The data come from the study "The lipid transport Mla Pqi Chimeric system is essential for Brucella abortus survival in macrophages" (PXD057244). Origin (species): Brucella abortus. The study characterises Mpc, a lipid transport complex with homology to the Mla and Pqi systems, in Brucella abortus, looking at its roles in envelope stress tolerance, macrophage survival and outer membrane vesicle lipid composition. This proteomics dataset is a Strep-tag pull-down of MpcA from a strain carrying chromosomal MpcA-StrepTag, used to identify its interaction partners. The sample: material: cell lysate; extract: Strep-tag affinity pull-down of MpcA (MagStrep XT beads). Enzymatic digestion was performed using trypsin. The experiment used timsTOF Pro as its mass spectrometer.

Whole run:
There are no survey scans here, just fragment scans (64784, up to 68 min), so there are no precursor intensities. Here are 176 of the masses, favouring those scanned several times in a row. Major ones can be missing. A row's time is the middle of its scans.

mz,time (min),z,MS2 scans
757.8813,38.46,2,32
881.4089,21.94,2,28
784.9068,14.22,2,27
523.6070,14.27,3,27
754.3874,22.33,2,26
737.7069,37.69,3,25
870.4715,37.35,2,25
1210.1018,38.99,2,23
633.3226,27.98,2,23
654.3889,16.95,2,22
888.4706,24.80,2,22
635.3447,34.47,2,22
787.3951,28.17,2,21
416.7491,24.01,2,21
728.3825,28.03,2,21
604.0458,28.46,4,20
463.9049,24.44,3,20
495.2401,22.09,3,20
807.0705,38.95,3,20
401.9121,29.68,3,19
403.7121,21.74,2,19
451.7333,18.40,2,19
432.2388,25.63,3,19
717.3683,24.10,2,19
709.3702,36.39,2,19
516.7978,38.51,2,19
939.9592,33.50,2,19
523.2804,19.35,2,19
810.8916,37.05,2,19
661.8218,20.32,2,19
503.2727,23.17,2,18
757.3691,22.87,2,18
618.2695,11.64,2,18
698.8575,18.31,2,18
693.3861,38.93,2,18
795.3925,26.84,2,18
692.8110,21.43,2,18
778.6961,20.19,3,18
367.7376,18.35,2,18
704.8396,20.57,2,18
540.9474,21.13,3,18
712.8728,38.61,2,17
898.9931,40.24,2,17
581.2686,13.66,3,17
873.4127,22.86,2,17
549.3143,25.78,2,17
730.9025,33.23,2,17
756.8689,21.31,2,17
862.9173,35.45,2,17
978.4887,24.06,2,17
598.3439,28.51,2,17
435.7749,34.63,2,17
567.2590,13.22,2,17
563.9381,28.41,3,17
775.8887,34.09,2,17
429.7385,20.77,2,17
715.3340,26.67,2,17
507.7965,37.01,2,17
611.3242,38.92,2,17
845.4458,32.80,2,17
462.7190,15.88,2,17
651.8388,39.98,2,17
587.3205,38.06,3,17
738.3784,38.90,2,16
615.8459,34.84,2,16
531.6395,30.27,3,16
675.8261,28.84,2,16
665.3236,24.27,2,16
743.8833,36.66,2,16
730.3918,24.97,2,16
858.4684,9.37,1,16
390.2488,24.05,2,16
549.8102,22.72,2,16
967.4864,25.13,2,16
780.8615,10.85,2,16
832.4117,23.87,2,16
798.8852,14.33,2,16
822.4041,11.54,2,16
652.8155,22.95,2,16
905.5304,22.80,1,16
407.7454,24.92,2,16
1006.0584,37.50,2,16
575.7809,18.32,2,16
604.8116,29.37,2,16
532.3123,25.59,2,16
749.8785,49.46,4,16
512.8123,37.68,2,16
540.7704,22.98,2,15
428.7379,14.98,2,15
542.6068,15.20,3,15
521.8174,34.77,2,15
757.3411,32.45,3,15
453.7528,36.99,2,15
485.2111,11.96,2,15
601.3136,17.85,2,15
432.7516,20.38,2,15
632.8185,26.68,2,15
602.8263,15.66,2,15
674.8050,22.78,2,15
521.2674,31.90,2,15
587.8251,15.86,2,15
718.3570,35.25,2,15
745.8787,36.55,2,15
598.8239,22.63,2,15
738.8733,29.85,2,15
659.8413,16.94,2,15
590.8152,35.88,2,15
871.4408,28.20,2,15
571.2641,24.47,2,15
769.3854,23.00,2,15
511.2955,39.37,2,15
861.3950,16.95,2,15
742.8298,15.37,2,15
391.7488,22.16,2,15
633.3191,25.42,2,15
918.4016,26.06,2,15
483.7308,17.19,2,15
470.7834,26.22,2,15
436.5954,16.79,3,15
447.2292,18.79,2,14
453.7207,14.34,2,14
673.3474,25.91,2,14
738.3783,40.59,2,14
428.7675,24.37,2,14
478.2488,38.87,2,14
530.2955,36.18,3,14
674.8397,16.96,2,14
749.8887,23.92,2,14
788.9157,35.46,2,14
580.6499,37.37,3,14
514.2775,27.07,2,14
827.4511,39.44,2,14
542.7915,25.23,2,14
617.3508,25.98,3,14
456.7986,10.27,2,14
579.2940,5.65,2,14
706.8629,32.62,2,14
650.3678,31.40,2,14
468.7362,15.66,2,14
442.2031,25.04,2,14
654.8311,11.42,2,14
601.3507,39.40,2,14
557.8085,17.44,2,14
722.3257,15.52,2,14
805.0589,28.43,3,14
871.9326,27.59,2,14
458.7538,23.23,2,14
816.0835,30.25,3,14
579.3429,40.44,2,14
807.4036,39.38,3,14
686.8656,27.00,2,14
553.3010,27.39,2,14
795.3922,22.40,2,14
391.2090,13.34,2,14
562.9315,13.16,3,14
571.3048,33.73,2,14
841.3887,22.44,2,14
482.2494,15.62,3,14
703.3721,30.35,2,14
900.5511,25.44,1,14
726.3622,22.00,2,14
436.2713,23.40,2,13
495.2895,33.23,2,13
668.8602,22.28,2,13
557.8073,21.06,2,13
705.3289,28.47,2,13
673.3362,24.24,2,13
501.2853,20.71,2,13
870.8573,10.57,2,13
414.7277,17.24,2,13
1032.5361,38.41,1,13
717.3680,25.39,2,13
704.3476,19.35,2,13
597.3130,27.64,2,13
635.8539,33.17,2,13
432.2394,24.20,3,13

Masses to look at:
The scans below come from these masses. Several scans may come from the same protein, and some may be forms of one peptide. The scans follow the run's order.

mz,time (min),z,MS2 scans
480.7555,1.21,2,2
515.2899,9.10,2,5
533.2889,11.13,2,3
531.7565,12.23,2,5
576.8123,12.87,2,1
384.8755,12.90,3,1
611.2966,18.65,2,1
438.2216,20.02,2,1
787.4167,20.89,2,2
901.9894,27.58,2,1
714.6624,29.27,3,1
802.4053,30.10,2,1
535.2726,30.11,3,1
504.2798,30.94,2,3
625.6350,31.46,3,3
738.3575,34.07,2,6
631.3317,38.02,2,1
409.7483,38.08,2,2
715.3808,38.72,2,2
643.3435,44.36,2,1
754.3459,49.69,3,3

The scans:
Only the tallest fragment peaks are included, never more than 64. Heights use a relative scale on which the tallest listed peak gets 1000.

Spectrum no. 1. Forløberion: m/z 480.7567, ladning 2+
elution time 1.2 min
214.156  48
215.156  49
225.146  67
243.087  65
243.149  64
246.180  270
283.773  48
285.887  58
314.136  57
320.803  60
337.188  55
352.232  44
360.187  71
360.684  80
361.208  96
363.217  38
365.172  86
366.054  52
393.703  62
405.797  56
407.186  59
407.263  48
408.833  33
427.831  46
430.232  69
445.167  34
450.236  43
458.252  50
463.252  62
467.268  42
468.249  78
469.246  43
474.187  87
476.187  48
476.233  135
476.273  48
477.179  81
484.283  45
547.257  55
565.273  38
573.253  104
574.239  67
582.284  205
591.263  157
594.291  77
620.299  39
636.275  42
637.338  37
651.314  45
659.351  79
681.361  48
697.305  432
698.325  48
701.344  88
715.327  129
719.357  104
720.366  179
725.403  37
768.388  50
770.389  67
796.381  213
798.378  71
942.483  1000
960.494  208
Peptide: no peptide assigned

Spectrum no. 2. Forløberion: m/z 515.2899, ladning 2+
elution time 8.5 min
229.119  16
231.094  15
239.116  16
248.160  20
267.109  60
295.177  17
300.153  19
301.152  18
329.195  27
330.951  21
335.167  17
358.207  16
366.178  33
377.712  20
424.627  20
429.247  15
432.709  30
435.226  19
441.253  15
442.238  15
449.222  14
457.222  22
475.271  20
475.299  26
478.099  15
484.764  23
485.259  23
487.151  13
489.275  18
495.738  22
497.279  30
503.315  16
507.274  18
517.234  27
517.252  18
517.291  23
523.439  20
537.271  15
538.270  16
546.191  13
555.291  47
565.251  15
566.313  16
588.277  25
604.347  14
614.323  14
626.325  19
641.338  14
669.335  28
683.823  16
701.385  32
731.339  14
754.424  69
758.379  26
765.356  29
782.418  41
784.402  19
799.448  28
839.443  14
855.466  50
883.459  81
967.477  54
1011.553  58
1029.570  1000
Peptide: ATRPEGGLTK, probability 0.90
Source protein: Cell-division control histidine kinase PdhS (pdhS, Q57BR6)
Matched peaks: prec at 1029.570; b9 at 883.459; a8 at 754.424; a9 at 855.466; b5 at 555.291; b8 at 782.418; y7 at 701.385; b7 at 669.335; b3 at 329.195; y2 at 248.160; b7^2+ at 335.167; b5-NH3 at 538.270; y8^2+ at 429.247; b9^2+ at 442.238; b5-H2O at 537.271; a7 at 641.338

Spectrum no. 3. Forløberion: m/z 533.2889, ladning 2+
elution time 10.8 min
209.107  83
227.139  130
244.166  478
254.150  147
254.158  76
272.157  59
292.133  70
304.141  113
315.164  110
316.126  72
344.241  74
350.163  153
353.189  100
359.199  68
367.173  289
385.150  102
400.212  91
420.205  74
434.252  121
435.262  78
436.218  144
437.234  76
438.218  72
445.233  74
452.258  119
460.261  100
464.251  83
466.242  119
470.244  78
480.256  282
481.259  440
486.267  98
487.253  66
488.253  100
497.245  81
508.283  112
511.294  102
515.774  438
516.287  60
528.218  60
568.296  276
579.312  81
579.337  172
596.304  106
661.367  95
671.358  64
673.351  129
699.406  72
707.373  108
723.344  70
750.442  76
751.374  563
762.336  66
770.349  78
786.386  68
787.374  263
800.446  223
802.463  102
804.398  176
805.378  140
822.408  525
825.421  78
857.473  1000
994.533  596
Peptide: AHGTLVQDPK, probability 0.99
Source protein: Uncharacterized protein (BruAb1_0419, Q57EW8)
Matched peaks: y8 at 857.473; y9 at 994.533; b8 at 822.408; y2 at 244.166; b4 at 367.173; b5 at 480.256; y7 at 800.446; b8-H2O at 804.398; b8-NH3 at 805.378; y2-NH3 at 227.139; b7 at 707.373; b2 at 209.107; y6 at 699.406; y3 at 359.199; y4 at 487.253

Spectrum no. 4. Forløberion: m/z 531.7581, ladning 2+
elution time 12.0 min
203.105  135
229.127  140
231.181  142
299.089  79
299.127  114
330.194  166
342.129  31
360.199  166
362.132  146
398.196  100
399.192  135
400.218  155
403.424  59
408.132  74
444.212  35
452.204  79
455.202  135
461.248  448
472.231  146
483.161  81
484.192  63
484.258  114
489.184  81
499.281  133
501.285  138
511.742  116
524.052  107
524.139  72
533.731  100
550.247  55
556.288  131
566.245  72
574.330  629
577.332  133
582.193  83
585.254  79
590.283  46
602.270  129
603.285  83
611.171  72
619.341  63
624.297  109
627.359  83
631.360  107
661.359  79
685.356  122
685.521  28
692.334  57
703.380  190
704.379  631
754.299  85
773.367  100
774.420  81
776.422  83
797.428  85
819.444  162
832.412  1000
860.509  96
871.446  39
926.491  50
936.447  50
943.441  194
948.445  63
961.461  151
Peptide: TEEELTNAR, probability 0.99
Source protein: Cell-division control histidine kinase PdhS (pdhS, Q57BR6)
Matched peaks: y7 at 832.412; y5 at 574.330; y4 at 461.248; y8-H2O at 943.441; y6 at 703.380; y3 at 360.199; internal LTNA at 400.218; y8 at 961.461; y8-H2O^2+ at 472.231; y2-NH3 at 229.127; a2 at 203.105; b5 at 602.270; y6-H2O at 685.356; b4 at 489.184; b3-H2O at 342.129

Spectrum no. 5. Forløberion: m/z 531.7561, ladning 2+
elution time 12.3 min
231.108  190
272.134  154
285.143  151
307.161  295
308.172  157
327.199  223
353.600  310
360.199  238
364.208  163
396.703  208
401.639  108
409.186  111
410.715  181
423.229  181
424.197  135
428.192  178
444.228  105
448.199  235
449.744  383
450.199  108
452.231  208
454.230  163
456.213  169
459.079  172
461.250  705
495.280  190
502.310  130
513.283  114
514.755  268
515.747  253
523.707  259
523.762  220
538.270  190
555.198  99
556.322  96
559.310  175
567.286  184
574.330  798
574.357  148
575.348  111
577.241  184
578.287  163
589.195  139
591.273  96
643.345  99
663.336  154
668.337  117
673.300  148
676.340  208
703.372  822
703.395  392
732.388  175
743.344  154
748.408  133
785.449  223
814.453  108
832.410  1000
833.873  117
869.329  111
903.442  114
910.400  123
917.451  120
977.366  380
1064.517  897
Same precursor as scan 4 and at about the same time. Recurring here: scan 4's y3, y4, y5, y6 and y7.
Peptide: TEEELTNAR, probability 0.99
Source protein: Cell-division control histidine kinase PdhS (pdhS, Q57BR6)
Matched peaks: y7 at 832.410; y6 at 703.372; y5 at 574.330; y4 at 461.250; y3 at 360.199; y5-H2O at 556.322

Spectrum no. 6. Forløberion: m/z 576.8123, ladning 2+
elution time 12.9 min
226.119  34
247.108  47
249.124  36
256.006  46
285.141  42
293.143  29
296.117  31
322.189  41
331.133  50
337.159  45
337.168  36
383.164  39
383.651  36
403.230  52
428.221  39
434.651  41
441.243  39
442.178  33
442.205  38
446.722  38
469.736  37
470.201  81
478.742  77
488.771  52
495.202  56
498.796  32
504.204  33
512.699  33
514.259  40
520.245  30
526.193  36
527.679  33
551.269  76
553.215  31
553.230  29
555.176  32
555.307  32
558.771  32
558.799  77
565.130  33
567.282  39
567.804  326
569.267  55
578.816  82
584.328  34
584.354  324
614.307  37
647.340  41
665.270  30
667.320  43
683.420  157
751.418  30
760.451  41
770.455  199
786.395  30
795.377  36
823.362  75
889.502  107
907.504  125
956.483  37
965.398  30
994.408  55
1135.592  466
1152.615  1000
Peptide: TGSHSVPGAIAR, probability 0.90
Source protein: Cell-division control histidine kinase PdhS (pdhS, Q57BR6)
Matched peaks: prec at 1152.615; prec-H2O^2+ at 567.804; y6 at 584.354; y8 at 770.455; y7 at 683.420; y9 at 907.504; y9-H2O at 889.502; b5 at 470.201; b6 at 569.267; y10-H2O^2+ at 488.771; b6^2+ at 285.141; b4 at 383.164; a5 at 442.205; internal PGA at 226.119

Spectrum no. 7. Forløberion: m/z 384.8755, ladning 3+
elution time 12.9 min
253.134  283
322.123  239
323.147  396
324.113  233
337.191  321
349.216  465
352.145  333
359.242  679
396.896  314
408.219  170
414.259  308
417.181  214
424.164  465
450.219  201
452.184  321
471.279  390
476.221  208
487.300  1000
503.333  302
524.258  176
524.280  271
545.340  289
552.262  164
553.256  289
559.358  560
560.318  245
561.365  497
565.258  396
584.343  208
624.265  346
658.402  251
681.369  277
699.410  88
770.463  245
Peptide: TGSHSVPGAIAR, probability 0.90
Source protein: Cell-division control histidine kinase PdhS (pdhS, Q57BR6)
Matched peaks: y5 at 487.300; y3 at 359.242; b5-H2O at 452.184; y8 at 770.463; y6 at 584.343

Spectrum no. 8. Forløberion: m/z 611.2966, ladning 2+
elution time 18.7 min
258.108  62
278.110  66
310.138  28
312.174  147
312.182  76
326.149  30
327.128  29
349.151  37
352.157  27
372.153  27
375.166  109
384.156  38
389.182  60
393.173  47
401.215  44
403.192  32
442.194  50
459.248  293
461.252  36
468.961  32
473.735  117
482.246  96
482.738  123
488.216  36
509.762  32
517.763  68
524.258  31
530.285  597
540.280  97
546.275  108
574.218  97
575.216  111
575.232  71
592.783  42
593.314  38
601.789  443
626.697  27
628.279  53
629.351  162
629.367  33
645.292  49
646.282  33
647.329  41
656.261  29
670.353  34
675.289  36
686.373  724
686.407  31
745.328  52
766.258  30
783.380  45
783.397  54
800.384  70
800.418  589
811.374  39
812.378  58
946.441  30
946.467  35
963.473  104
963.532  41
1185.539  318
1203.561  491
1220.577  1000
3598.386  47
Peptide: none found
Some peaks fit a peptide that may have been co-isolated: EGAYNGVAFHR (2+, m/z 610.79): b3 at 258.108; y3 at 459.248; y4 at 530.285; y5 at 629.351; y6 at 686.373; y7 at 800.418

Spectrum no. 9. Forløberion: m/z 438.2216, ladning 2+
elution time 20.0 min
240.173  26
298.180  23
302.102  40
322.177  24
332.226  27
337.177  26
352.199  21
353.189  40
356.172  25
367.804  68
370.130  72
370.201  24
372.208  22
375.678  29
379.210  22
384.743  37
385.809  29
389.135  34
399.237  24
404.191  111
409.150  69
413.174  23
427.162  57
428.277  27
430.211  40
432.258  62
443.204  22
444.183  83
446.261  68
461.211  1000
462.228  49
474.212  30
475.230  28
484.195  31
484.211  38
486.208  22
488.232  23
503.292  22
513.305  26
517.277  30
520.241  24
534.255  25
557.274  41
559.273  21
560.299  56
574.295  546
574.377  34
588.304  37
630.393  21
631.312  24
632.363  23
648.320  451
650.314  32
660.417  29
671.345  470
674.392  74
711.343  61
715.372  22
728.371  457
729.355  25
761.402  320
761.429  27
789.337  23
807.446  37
Peptide: FGPIGNDR, probability 0.99
Source protein: Cell-division control histidine kinase PdhS (pdhS, Q57BR6)
Matched peaks: y4 at 461.211; y5 at 574.295; y6 at 671.345; y7 at 728.371; y3 at 404.191; y4-NH3 at 444.183; y7-NH3 at 711.343; y5-NH3 at 557.274; y7-NH3^2+ at 356.172; y4-H2O at 443.204

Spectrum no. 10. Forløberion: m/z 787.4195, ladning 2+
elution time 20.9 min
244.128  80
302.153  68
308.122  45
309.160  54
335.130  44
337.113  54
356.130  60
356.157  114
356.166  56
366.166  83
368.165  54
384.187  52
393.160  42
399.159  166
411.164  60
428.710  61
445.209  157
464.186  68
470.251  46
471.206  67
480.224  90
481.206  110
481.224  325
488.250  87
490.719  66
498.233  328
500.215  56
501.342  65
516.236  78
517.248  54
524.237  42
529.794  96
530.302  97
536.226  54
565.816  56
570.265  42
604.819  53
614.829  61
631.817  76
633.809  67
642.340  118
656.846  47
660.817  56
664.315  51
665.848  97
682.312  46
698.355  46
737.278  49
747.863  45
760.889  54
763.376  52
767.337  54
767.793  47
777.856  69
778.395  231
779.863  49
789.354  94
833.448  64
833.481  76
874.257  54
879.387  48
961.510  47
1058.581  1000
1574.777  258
Peptide: GSVNSAPQASNVTTLK, probability 0.90
Source protein: Vitamin B12-dependent ribonucleotide reductase (BruAb1_1048, Q57D87)
Matched peaks: y10 at 1058.581; b6-H2O at 498.233; prec-H2O^2+ at 778.395; b5 at 445.209; y13^2+ at 665.848; y10^2+ at 529.794; b3 at 244.128; b6 at 516.236; y8 at 833.481; internal SAPQ at 384.187; y13-H2O^2+ at 656.846

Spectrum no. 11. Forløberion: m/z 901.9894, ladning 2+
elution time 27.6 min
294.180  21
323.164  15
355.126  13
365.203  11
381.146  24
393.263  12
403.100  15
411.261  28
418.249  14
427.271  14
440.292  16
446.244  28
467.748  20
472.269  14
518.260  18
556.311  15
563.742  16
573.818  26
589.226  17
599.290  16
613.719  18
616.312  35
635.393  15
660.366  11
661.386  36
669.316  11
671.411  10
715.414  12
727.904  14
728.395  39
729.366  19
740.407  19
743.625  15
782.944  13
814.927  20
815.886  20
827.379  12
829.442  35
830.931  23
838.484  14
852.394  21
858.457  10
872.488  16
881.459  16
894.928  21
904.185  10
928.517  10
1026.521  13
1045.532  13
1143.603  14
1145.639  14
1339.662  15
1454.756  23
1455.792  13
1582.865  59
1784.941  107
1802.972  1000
Peptide: GYKPTLVTNTLPGNEAK, probability 0.90
Source protein: Vitamin B12-dependent ribonucleotide reductase (BruAb1_1048, Q57D87)
Matched peaks: prec at 1802.972; y15 at 1582.865; y7 at 728.395; y8 at 829.442; b4 at 446.244; y5 at 518.260; y11 at 1143.603; y14^2+ at 727.904; y15-H2O^2+ at 782.944; y10-H2O at 1026.521; b6 at 660.366

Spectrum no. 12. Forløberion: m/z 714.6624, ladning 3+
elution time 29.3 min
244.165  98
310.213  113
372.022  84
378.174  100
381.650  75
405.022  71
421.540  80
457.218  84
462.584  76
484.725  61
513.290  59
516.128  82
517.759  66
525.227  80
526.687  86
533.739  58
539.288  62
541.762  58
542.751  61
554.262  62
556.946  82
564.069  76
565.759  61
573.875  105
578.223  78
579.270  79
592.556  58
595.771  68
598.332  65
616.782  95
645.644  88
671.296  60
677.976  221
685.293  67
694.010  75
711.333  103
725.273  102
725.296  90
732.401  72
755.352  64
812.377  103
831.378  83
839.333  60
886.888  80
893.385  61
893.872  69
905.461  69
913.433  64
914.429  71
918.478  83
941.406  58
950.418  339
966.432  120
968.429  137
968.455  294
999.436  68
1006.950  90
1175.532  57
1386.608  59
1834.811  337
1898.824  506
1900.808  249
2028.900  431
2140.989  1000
Peptide: unassigned

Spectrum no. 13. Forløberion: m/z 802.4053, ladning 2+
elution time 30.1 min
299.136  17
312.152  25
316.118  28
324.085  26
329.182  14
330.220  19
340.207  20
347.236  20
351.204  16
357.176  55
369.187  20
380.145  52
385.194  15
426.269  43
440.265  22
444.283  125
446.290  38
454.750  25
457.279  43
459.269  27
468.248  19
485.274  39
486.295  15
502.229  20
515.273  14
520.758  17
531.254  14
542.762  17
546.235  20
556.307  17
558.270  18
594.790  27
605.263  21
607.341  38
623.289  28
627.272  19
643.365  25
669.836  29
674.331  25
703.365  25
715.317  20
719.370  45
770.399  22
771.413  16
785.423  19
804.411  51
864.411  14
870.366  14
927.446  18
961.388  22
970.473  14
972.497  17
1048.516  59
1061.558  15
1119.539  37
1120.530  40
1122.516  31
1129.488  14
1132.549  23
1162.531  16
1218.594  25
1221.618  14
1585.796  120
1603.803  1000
Peptide: KAADVAYDYYPSLK, probability 0.99
Source protein: D-isomer specific 2-hydroxyacid dehydrogenase family protein (BruAb2_0251, Q579J7)
Matched peaks: prec at 1603.803; y4 at 444.283; y8 at 1048.516; b7 at 719.370; y4-H2O at 426.269; a5 at 457.279; b5 at 485.274; y5 at 607.341; y9 at 1119.539; y10 at 1218.594; y6 at 770.399; y3 at 347.236; b5-NH3 at 468.248; b6 at 556.307

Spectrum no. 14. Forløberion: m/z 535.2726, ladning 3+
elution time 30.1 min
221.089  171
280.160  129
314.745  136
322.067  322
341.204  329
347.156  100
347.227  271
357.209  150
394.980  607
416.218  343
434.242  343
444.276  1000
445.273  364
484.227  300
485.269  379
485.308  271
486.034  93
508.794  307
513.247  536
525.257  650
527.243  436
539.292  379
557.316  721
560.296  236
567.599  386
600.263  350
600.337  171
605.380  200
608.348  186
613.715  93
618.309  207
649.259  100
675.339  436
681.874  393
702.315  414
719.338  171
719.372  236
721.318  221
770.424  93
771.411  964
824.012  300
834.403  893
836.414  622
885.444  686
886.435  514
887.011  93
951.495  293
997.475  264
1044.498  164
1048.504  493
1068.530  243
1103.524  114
Same neutral mass as scan 13, at another charge and at about the same time. Recurring here: that scan's b5, b7, y3, y4 and y8.
Peptide: KAADVAYDYYPSLK, probability 0.99
Source protein: D-isomer specific 2-hydroxyacid dehydrogenase family protein (BruAb2_0251, Q579J7)
Matched peaks: y4 at 444.276; b8 at 834.403; y7 at 885.444; y8 at 1048.504; b5 at 485.269; b6-NH3 at 539.292; y3 at 347.227; b9 at 997.475; b7 at 719.372; y6 at 770.424

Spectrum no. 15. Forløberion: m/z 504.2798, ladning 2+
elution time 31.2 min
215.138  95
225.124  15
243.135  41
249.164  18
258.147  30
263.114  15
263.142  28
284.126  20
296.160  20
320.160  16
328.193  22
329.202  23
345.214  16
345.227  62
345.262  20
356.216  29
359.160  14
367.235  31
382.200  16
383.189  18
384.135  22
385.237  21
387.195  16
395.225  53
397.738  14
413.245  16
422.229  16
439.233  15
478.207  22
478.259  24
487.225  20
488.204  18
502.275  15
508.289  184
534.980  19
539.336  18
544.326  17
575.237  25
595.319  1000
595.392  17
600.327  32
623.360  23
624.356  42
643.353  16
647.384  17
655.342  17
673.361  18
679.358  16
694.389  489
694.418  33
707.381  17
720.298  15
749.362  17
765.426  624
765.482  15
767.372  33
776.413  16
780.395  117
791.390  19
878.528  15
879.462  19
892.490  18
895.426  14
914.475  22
Peptide: ELAVSYLGR, probability 0.99
Source protein: Vitamin B12-dependent ribonucleotide reductase (BruAb1_1048, Q57D87)
Matched peaks: y5 at 595.319; y7 at 765.426; y6 at 694.389; y4 at 508.289; a2 at 215.138; y3 at 345.227; b4-H2O at 395.225; b2 at 243.135; internal AVS at 258.147; y3-NH3 at 328.193; b3-H2O at 296.160; b4 at 413.245; b7 at 776.413; b2-H2O at 225.124

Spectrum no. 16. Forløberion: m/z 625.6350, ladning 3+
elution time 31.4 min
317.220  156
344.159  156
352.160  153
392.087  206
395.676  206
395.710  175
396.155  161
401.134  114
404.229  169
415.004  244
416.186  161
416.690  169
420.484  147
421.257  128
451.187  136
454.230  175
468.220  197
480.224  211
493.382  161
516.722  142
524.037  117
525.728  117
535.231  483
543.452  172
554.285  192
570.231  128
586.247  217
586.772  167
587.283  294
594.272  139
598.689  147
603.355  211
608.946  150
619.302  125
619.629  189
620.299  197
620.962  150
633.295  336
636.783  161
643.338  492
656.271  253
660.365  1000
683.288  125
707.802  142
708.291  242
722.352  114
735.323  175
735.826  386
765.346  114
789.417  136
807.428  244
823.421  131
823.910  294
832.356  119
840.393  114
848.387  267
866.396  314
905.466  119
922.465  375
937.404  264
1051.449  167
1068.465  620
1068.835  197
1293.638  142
Peptide: NDLAHVDTSDFGNTALGK, probability 0.90
Source protein: Vitamin B12-dependent ribonucleotide reductase (BruAb1_1048, Q57D87)
Matched peaks: y7 at 660.365; b10 at 1068.465; y7-NH3 at 643.338; y9 at 922.465; b6-NH3 at 633.295; b8 at 866.396; b8-H2O at 848.387; y8 at 807.428; y6 at 603.355; b9-H2O^2+ at 468.220; prec-H2O^3+ at 619.629; y8-NH3^2+ at 395.710; b14-H2O^2+ at 735.323; y8^2+ at 404.229; b10-NH3 at 1051.449; b12^2+ at 636.783; y3 at 317.220; internal GNTA at 344.159; internal HVD at 352.160; internal TSDF at 451.187; y8-H2O at 789.417; y16^2+ at 823.421; internal LAHV at 421.257; b10-H2O^2+ at 525.728; y14-H2O^2+ at 722.352; b7 at 765.346

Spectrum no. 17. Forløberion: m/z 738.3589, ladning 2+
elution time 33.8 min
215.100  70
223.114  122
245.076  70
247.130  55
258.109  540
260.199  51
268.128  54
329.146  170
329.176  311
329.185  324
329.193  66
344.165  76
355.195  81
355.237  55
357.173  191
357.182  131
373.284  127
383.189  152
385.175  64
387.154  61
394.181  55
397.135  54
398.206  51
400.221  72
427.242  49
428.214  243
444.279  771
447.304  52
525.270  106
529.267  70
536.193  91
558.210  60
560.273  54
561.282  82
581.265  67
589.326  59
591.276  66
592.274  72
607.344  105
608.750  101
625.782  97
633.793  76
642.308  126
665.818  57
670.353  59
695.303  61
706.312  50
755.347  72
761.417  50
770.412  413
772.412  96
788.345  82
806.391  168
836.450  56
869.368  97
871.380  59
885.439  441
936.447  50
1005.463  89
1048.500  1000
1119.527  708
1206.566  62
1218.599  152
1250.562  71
Relative to scan 14, this peptide measures about 128.09 Da lighter. Shared peaks include scan 14's y4, y6, y7 and y8. Moved by the same mass: that scan's b5 to 357.173 (b4 here), b7 to 591.276 (b6 here), b8 to 706.312 (b7 here), b9 to 869.368 (b8 here).
Peptide: AADVAYDYYPSLK, probability 0.99
Source protein: D-isomer specific 2-hydroxyacid dehydrogenase family protein (BruAb2_0251, Q579J7)
Matched peaks: y8 at 1048.500; y4 at 444.279; y9 at 1119.527; b3 at 258.109; y7 at 885.439; y6 at 770.412; a4 at 329.185; b5 at 428.214; b4 at 357.173; y10 at 1218.599; y5 at 607.344; b8 at 869.368; a5 at 400.221; b6 at 591.276; y5-H2O at 589.326; y9^2+ at 560.273; y2 at 260.199; b7 at 706.312

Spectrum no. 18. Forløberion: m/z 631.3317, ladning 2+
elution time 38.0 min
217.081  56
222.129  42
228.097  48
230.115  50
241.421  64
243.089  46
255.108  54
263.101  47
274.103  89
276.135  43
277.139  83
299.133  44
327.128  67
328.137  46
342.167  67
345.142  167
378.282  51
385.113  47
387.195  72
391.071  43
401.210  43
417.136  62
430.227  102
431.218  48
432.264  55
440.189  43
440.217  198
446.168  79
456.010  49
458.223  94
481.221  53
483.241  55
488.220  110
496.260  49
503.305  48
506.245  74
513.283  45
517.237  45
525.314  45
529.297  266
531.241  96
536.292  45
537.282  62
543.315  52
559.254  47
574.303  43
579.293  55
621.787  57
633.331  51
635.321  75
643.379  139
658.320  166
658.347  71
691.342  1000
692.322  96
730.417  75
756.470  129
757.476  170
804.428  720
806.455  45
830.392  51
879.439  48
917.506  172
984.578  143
Peptide: GDTALLGSDWVK, probability 0.90
Source protein: D-isomer specific 2-hydroxyacid dehydrogenase family protein (BruAb2_0251, Q579J7)
Matched peaks: y6 at 691.342; y7 at 804.428; b5-H2O at 440.217; y8 at 917.506; b4 at 345.142; b5 at 458.223; b3 at 274.103; internal GSDW at 446.168; b4-H2O at 327.128; internal DT at 217.081; y3 at 432.264; b9 at 830.392; y10-H2O^2+ at 536.292

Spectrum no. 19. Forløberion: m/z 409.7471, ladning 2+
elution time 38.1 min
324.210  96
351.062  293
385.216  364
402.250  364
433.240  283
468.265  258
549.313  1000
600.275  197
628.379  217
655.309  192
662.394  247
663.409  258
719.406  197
Peptide: VGIFGLGR, probability 0.99
Source protein: D-isomer specific 2-hydroxyacid dehydrogenase family protein (BruAb2_0251, Q579J7)
Matched peaks: y5 at 549.313; y4-NH3 at 385.216; y4 at 402.250; y6 at 662.394; y7 at 719.406

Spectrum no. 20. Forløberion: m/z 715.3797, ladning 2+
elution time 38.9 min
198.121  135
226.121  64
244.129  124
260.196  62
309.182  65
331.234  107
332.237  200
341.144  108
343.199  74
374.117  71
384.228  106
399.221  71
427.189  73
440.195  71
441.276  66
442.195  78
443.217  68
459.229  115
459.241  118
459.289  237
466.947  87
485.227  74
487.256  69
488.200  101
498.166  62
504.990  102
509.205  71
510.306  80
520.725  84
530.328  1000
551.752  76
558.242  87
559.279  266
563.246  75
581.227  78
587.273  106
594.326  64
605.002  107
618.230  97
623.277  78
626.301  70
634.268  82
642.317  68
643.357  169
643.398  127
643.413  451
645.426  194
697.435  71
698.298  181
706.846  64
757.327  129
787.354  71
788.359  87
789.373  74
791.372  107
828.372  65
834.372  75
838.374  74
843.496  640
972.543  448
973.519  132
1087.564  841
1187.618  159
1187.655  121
Peptide: GSVVDEEALAQALK, probability 0.99
Source protein: D-isomer specific 2-hydroxyacid dehydrogenase family protein (BruAb2_0251, Q579J7)
Matched peaks: y5 at 530.328; y10 at 1087.564; y8 at 843.496; y6 at 643.413; y9 at 972.543; y4 at 459.289; b7-H2O at 698.298; y12^2+ at 643.357; b3 at 244.129; y3 at 331.234; internal ALAQ at 384.228; b6 at 587.273; b4 at 343.199; internal DEE at 374.117; y7-NH3 at 697.435; b8 at 787.354; internal VVDE at 443.217; b3-H2O at 226.121; y2 at 260.196

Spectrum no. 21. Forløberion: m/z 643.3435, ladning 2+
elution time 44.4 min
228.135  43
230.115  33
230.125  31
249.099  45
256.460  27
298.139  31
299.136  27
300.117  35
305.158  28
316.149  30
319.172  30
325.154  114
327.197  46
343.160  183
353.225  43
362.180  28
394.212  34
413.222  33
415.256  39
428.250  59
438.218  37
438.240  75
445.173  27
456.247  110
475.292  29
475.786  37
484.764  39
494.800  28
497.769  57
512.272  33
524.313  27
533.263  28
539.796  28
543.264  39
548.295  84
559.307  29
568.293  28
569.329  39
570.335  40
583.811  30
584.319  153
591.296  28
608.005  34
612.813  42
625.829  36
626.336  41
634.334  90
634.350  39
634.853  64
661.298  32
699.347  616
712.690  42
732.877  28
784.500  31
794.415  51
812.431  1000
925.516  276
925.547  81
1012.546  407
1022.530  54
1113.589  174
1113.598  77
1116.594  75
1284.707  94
Peptide: TATSIIDYVFR, probability 0.99
Source protein: Vitamin B12-dependent ribonucleotide reductase (BruAb1_1048, Q57D87)
Matched peaks: y6 at 812.431; y5 at 699.347; y8 at 1012.546; y7 at 925.516; b4-H2O at 343.160; y4 at 584.319; b5-H2O at 456.247; prec-H2O^2+ at 634.334; y9-H2O^2+ at 548.295; y9 at 1113.598; y8-H2O^2+ at 497.769; y6-H2O at 794.415; internal TSII at 415.256; b6-H2O at 569.329; y10-H2O^2+ at 583.811; y2-NH3 at 305.158

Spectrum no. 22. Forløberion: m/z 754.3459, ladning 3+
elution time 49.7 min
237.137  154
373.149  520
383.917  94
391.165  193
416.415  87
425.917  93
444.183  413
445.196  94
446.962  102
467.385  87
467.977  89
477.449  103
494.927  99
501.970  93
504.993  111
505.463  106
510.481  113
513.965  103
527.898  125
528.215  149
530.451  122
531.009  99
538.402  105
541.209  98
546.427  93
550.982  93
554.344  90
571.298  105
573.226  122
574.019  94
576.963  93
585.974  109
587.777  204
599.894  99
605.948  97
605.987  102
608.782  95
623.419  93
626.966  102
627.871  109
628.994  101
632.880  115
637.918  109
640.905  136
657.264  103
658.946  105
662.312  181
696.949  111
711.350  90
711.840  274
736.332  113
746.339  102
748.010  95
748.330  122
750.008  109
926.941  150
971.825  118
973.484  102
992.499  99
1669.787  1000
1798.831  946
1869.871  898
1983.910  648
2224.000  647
Peptide: unassigned

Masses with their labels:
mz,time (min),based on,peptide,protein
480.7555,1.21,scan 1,no label,-
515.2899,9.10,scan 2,ATRPEGGLTK,pdhS
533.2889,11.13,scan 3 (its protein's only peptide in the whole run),AHGTLVQDPK,Uncharacterized protein (Q57EW8) (rests on one peptide)
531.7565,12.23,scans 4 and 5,TEEELTNAR,pdhS
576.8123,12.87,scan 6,TGSHSVPGAIAR,pdhS
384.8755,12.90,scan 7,TGSHSVPGAIAR,pdhS
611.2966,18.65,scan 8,no label,-
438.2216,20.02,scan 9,FGPIGNDR,pdhS
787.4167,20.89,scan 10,GSVNSAPQASNVTTLK,Vitamin B12-dependent ribonucleotide reductase (Q57D87)
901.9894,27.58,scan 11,GYKPTLVTNTLPGNEAK,Vitamin B12-dependent ribonucleotide reductase (Q57D87)
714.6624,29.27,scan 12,no label,-
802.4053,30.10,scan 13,KAADVAYDYYPSLK,D-isomer specific 2-hydroxyacid dehydrogenase family protein (Q579J7)
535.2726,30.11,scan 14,KAADVAYDYYPSLK,D-isomer specific 2-hydroxyacid dehydrogenase family protein (Q579J7)
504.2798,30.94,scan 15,ELAVSYLGR,Vitamin B12-dependent ribonucleotide reductase (Q57D87)
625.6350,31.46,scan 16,NDLAHVDTSDFGNTALGK,Vitamin B12-dependent ribonucleotide reductase (Q57D87)
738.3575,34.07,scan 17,AADVAYDYYPSLK,D-isomer specific 2-hydroxyacid dehydrogenase family protein (Q579J7)
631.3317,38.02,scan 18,GDTALLGSDWVK,D-isomer specific 2-hydroxyacid dehydrogenase family protein (Q579J7)
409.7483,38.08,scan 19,VGIFGLGR,D-isomer specific 2-hydroxyacid dehydrogenase family protein (Q579J7)
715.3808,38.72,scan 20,GSVVDEEALAQALK,D-isomer specific 2-hydroxyacid dehydrogenase family protein (Q579J7)
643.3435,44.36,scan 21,TATSIIDYVFR,Vitamin B12-dependent ribonucleotide reductase (Q57D87)
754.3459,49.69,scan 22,no label,-

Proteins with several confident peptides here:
- Scans 2, 4, 5, 6, 7 and 9: 4 peptides of Cell-division control histidine kinase PdhS (pdhS, Q57BR6). These scans cover residues 185-196, 475-484, 778-786 and 826-833 of its 1035 residues.
- Scans 10, 11, 15, 16 and 21: 5 peptides of Vitamin B12-dependent ribonucleotide reductase (BruAb1_1048, Q57D87). These scans cover residues 1061-1098 and 1115-1147 of its 1260 residues.
- Scans 13, 14, 17, 18, 19 and 20: 5 peptides of D-isomer specific 2-hydroxyacid dehydrogenase family protein (BruAb2_0251, Q579J7). These scans cover residues 34-45, 148-155, 178-191 and 234-247 of its 324 residues.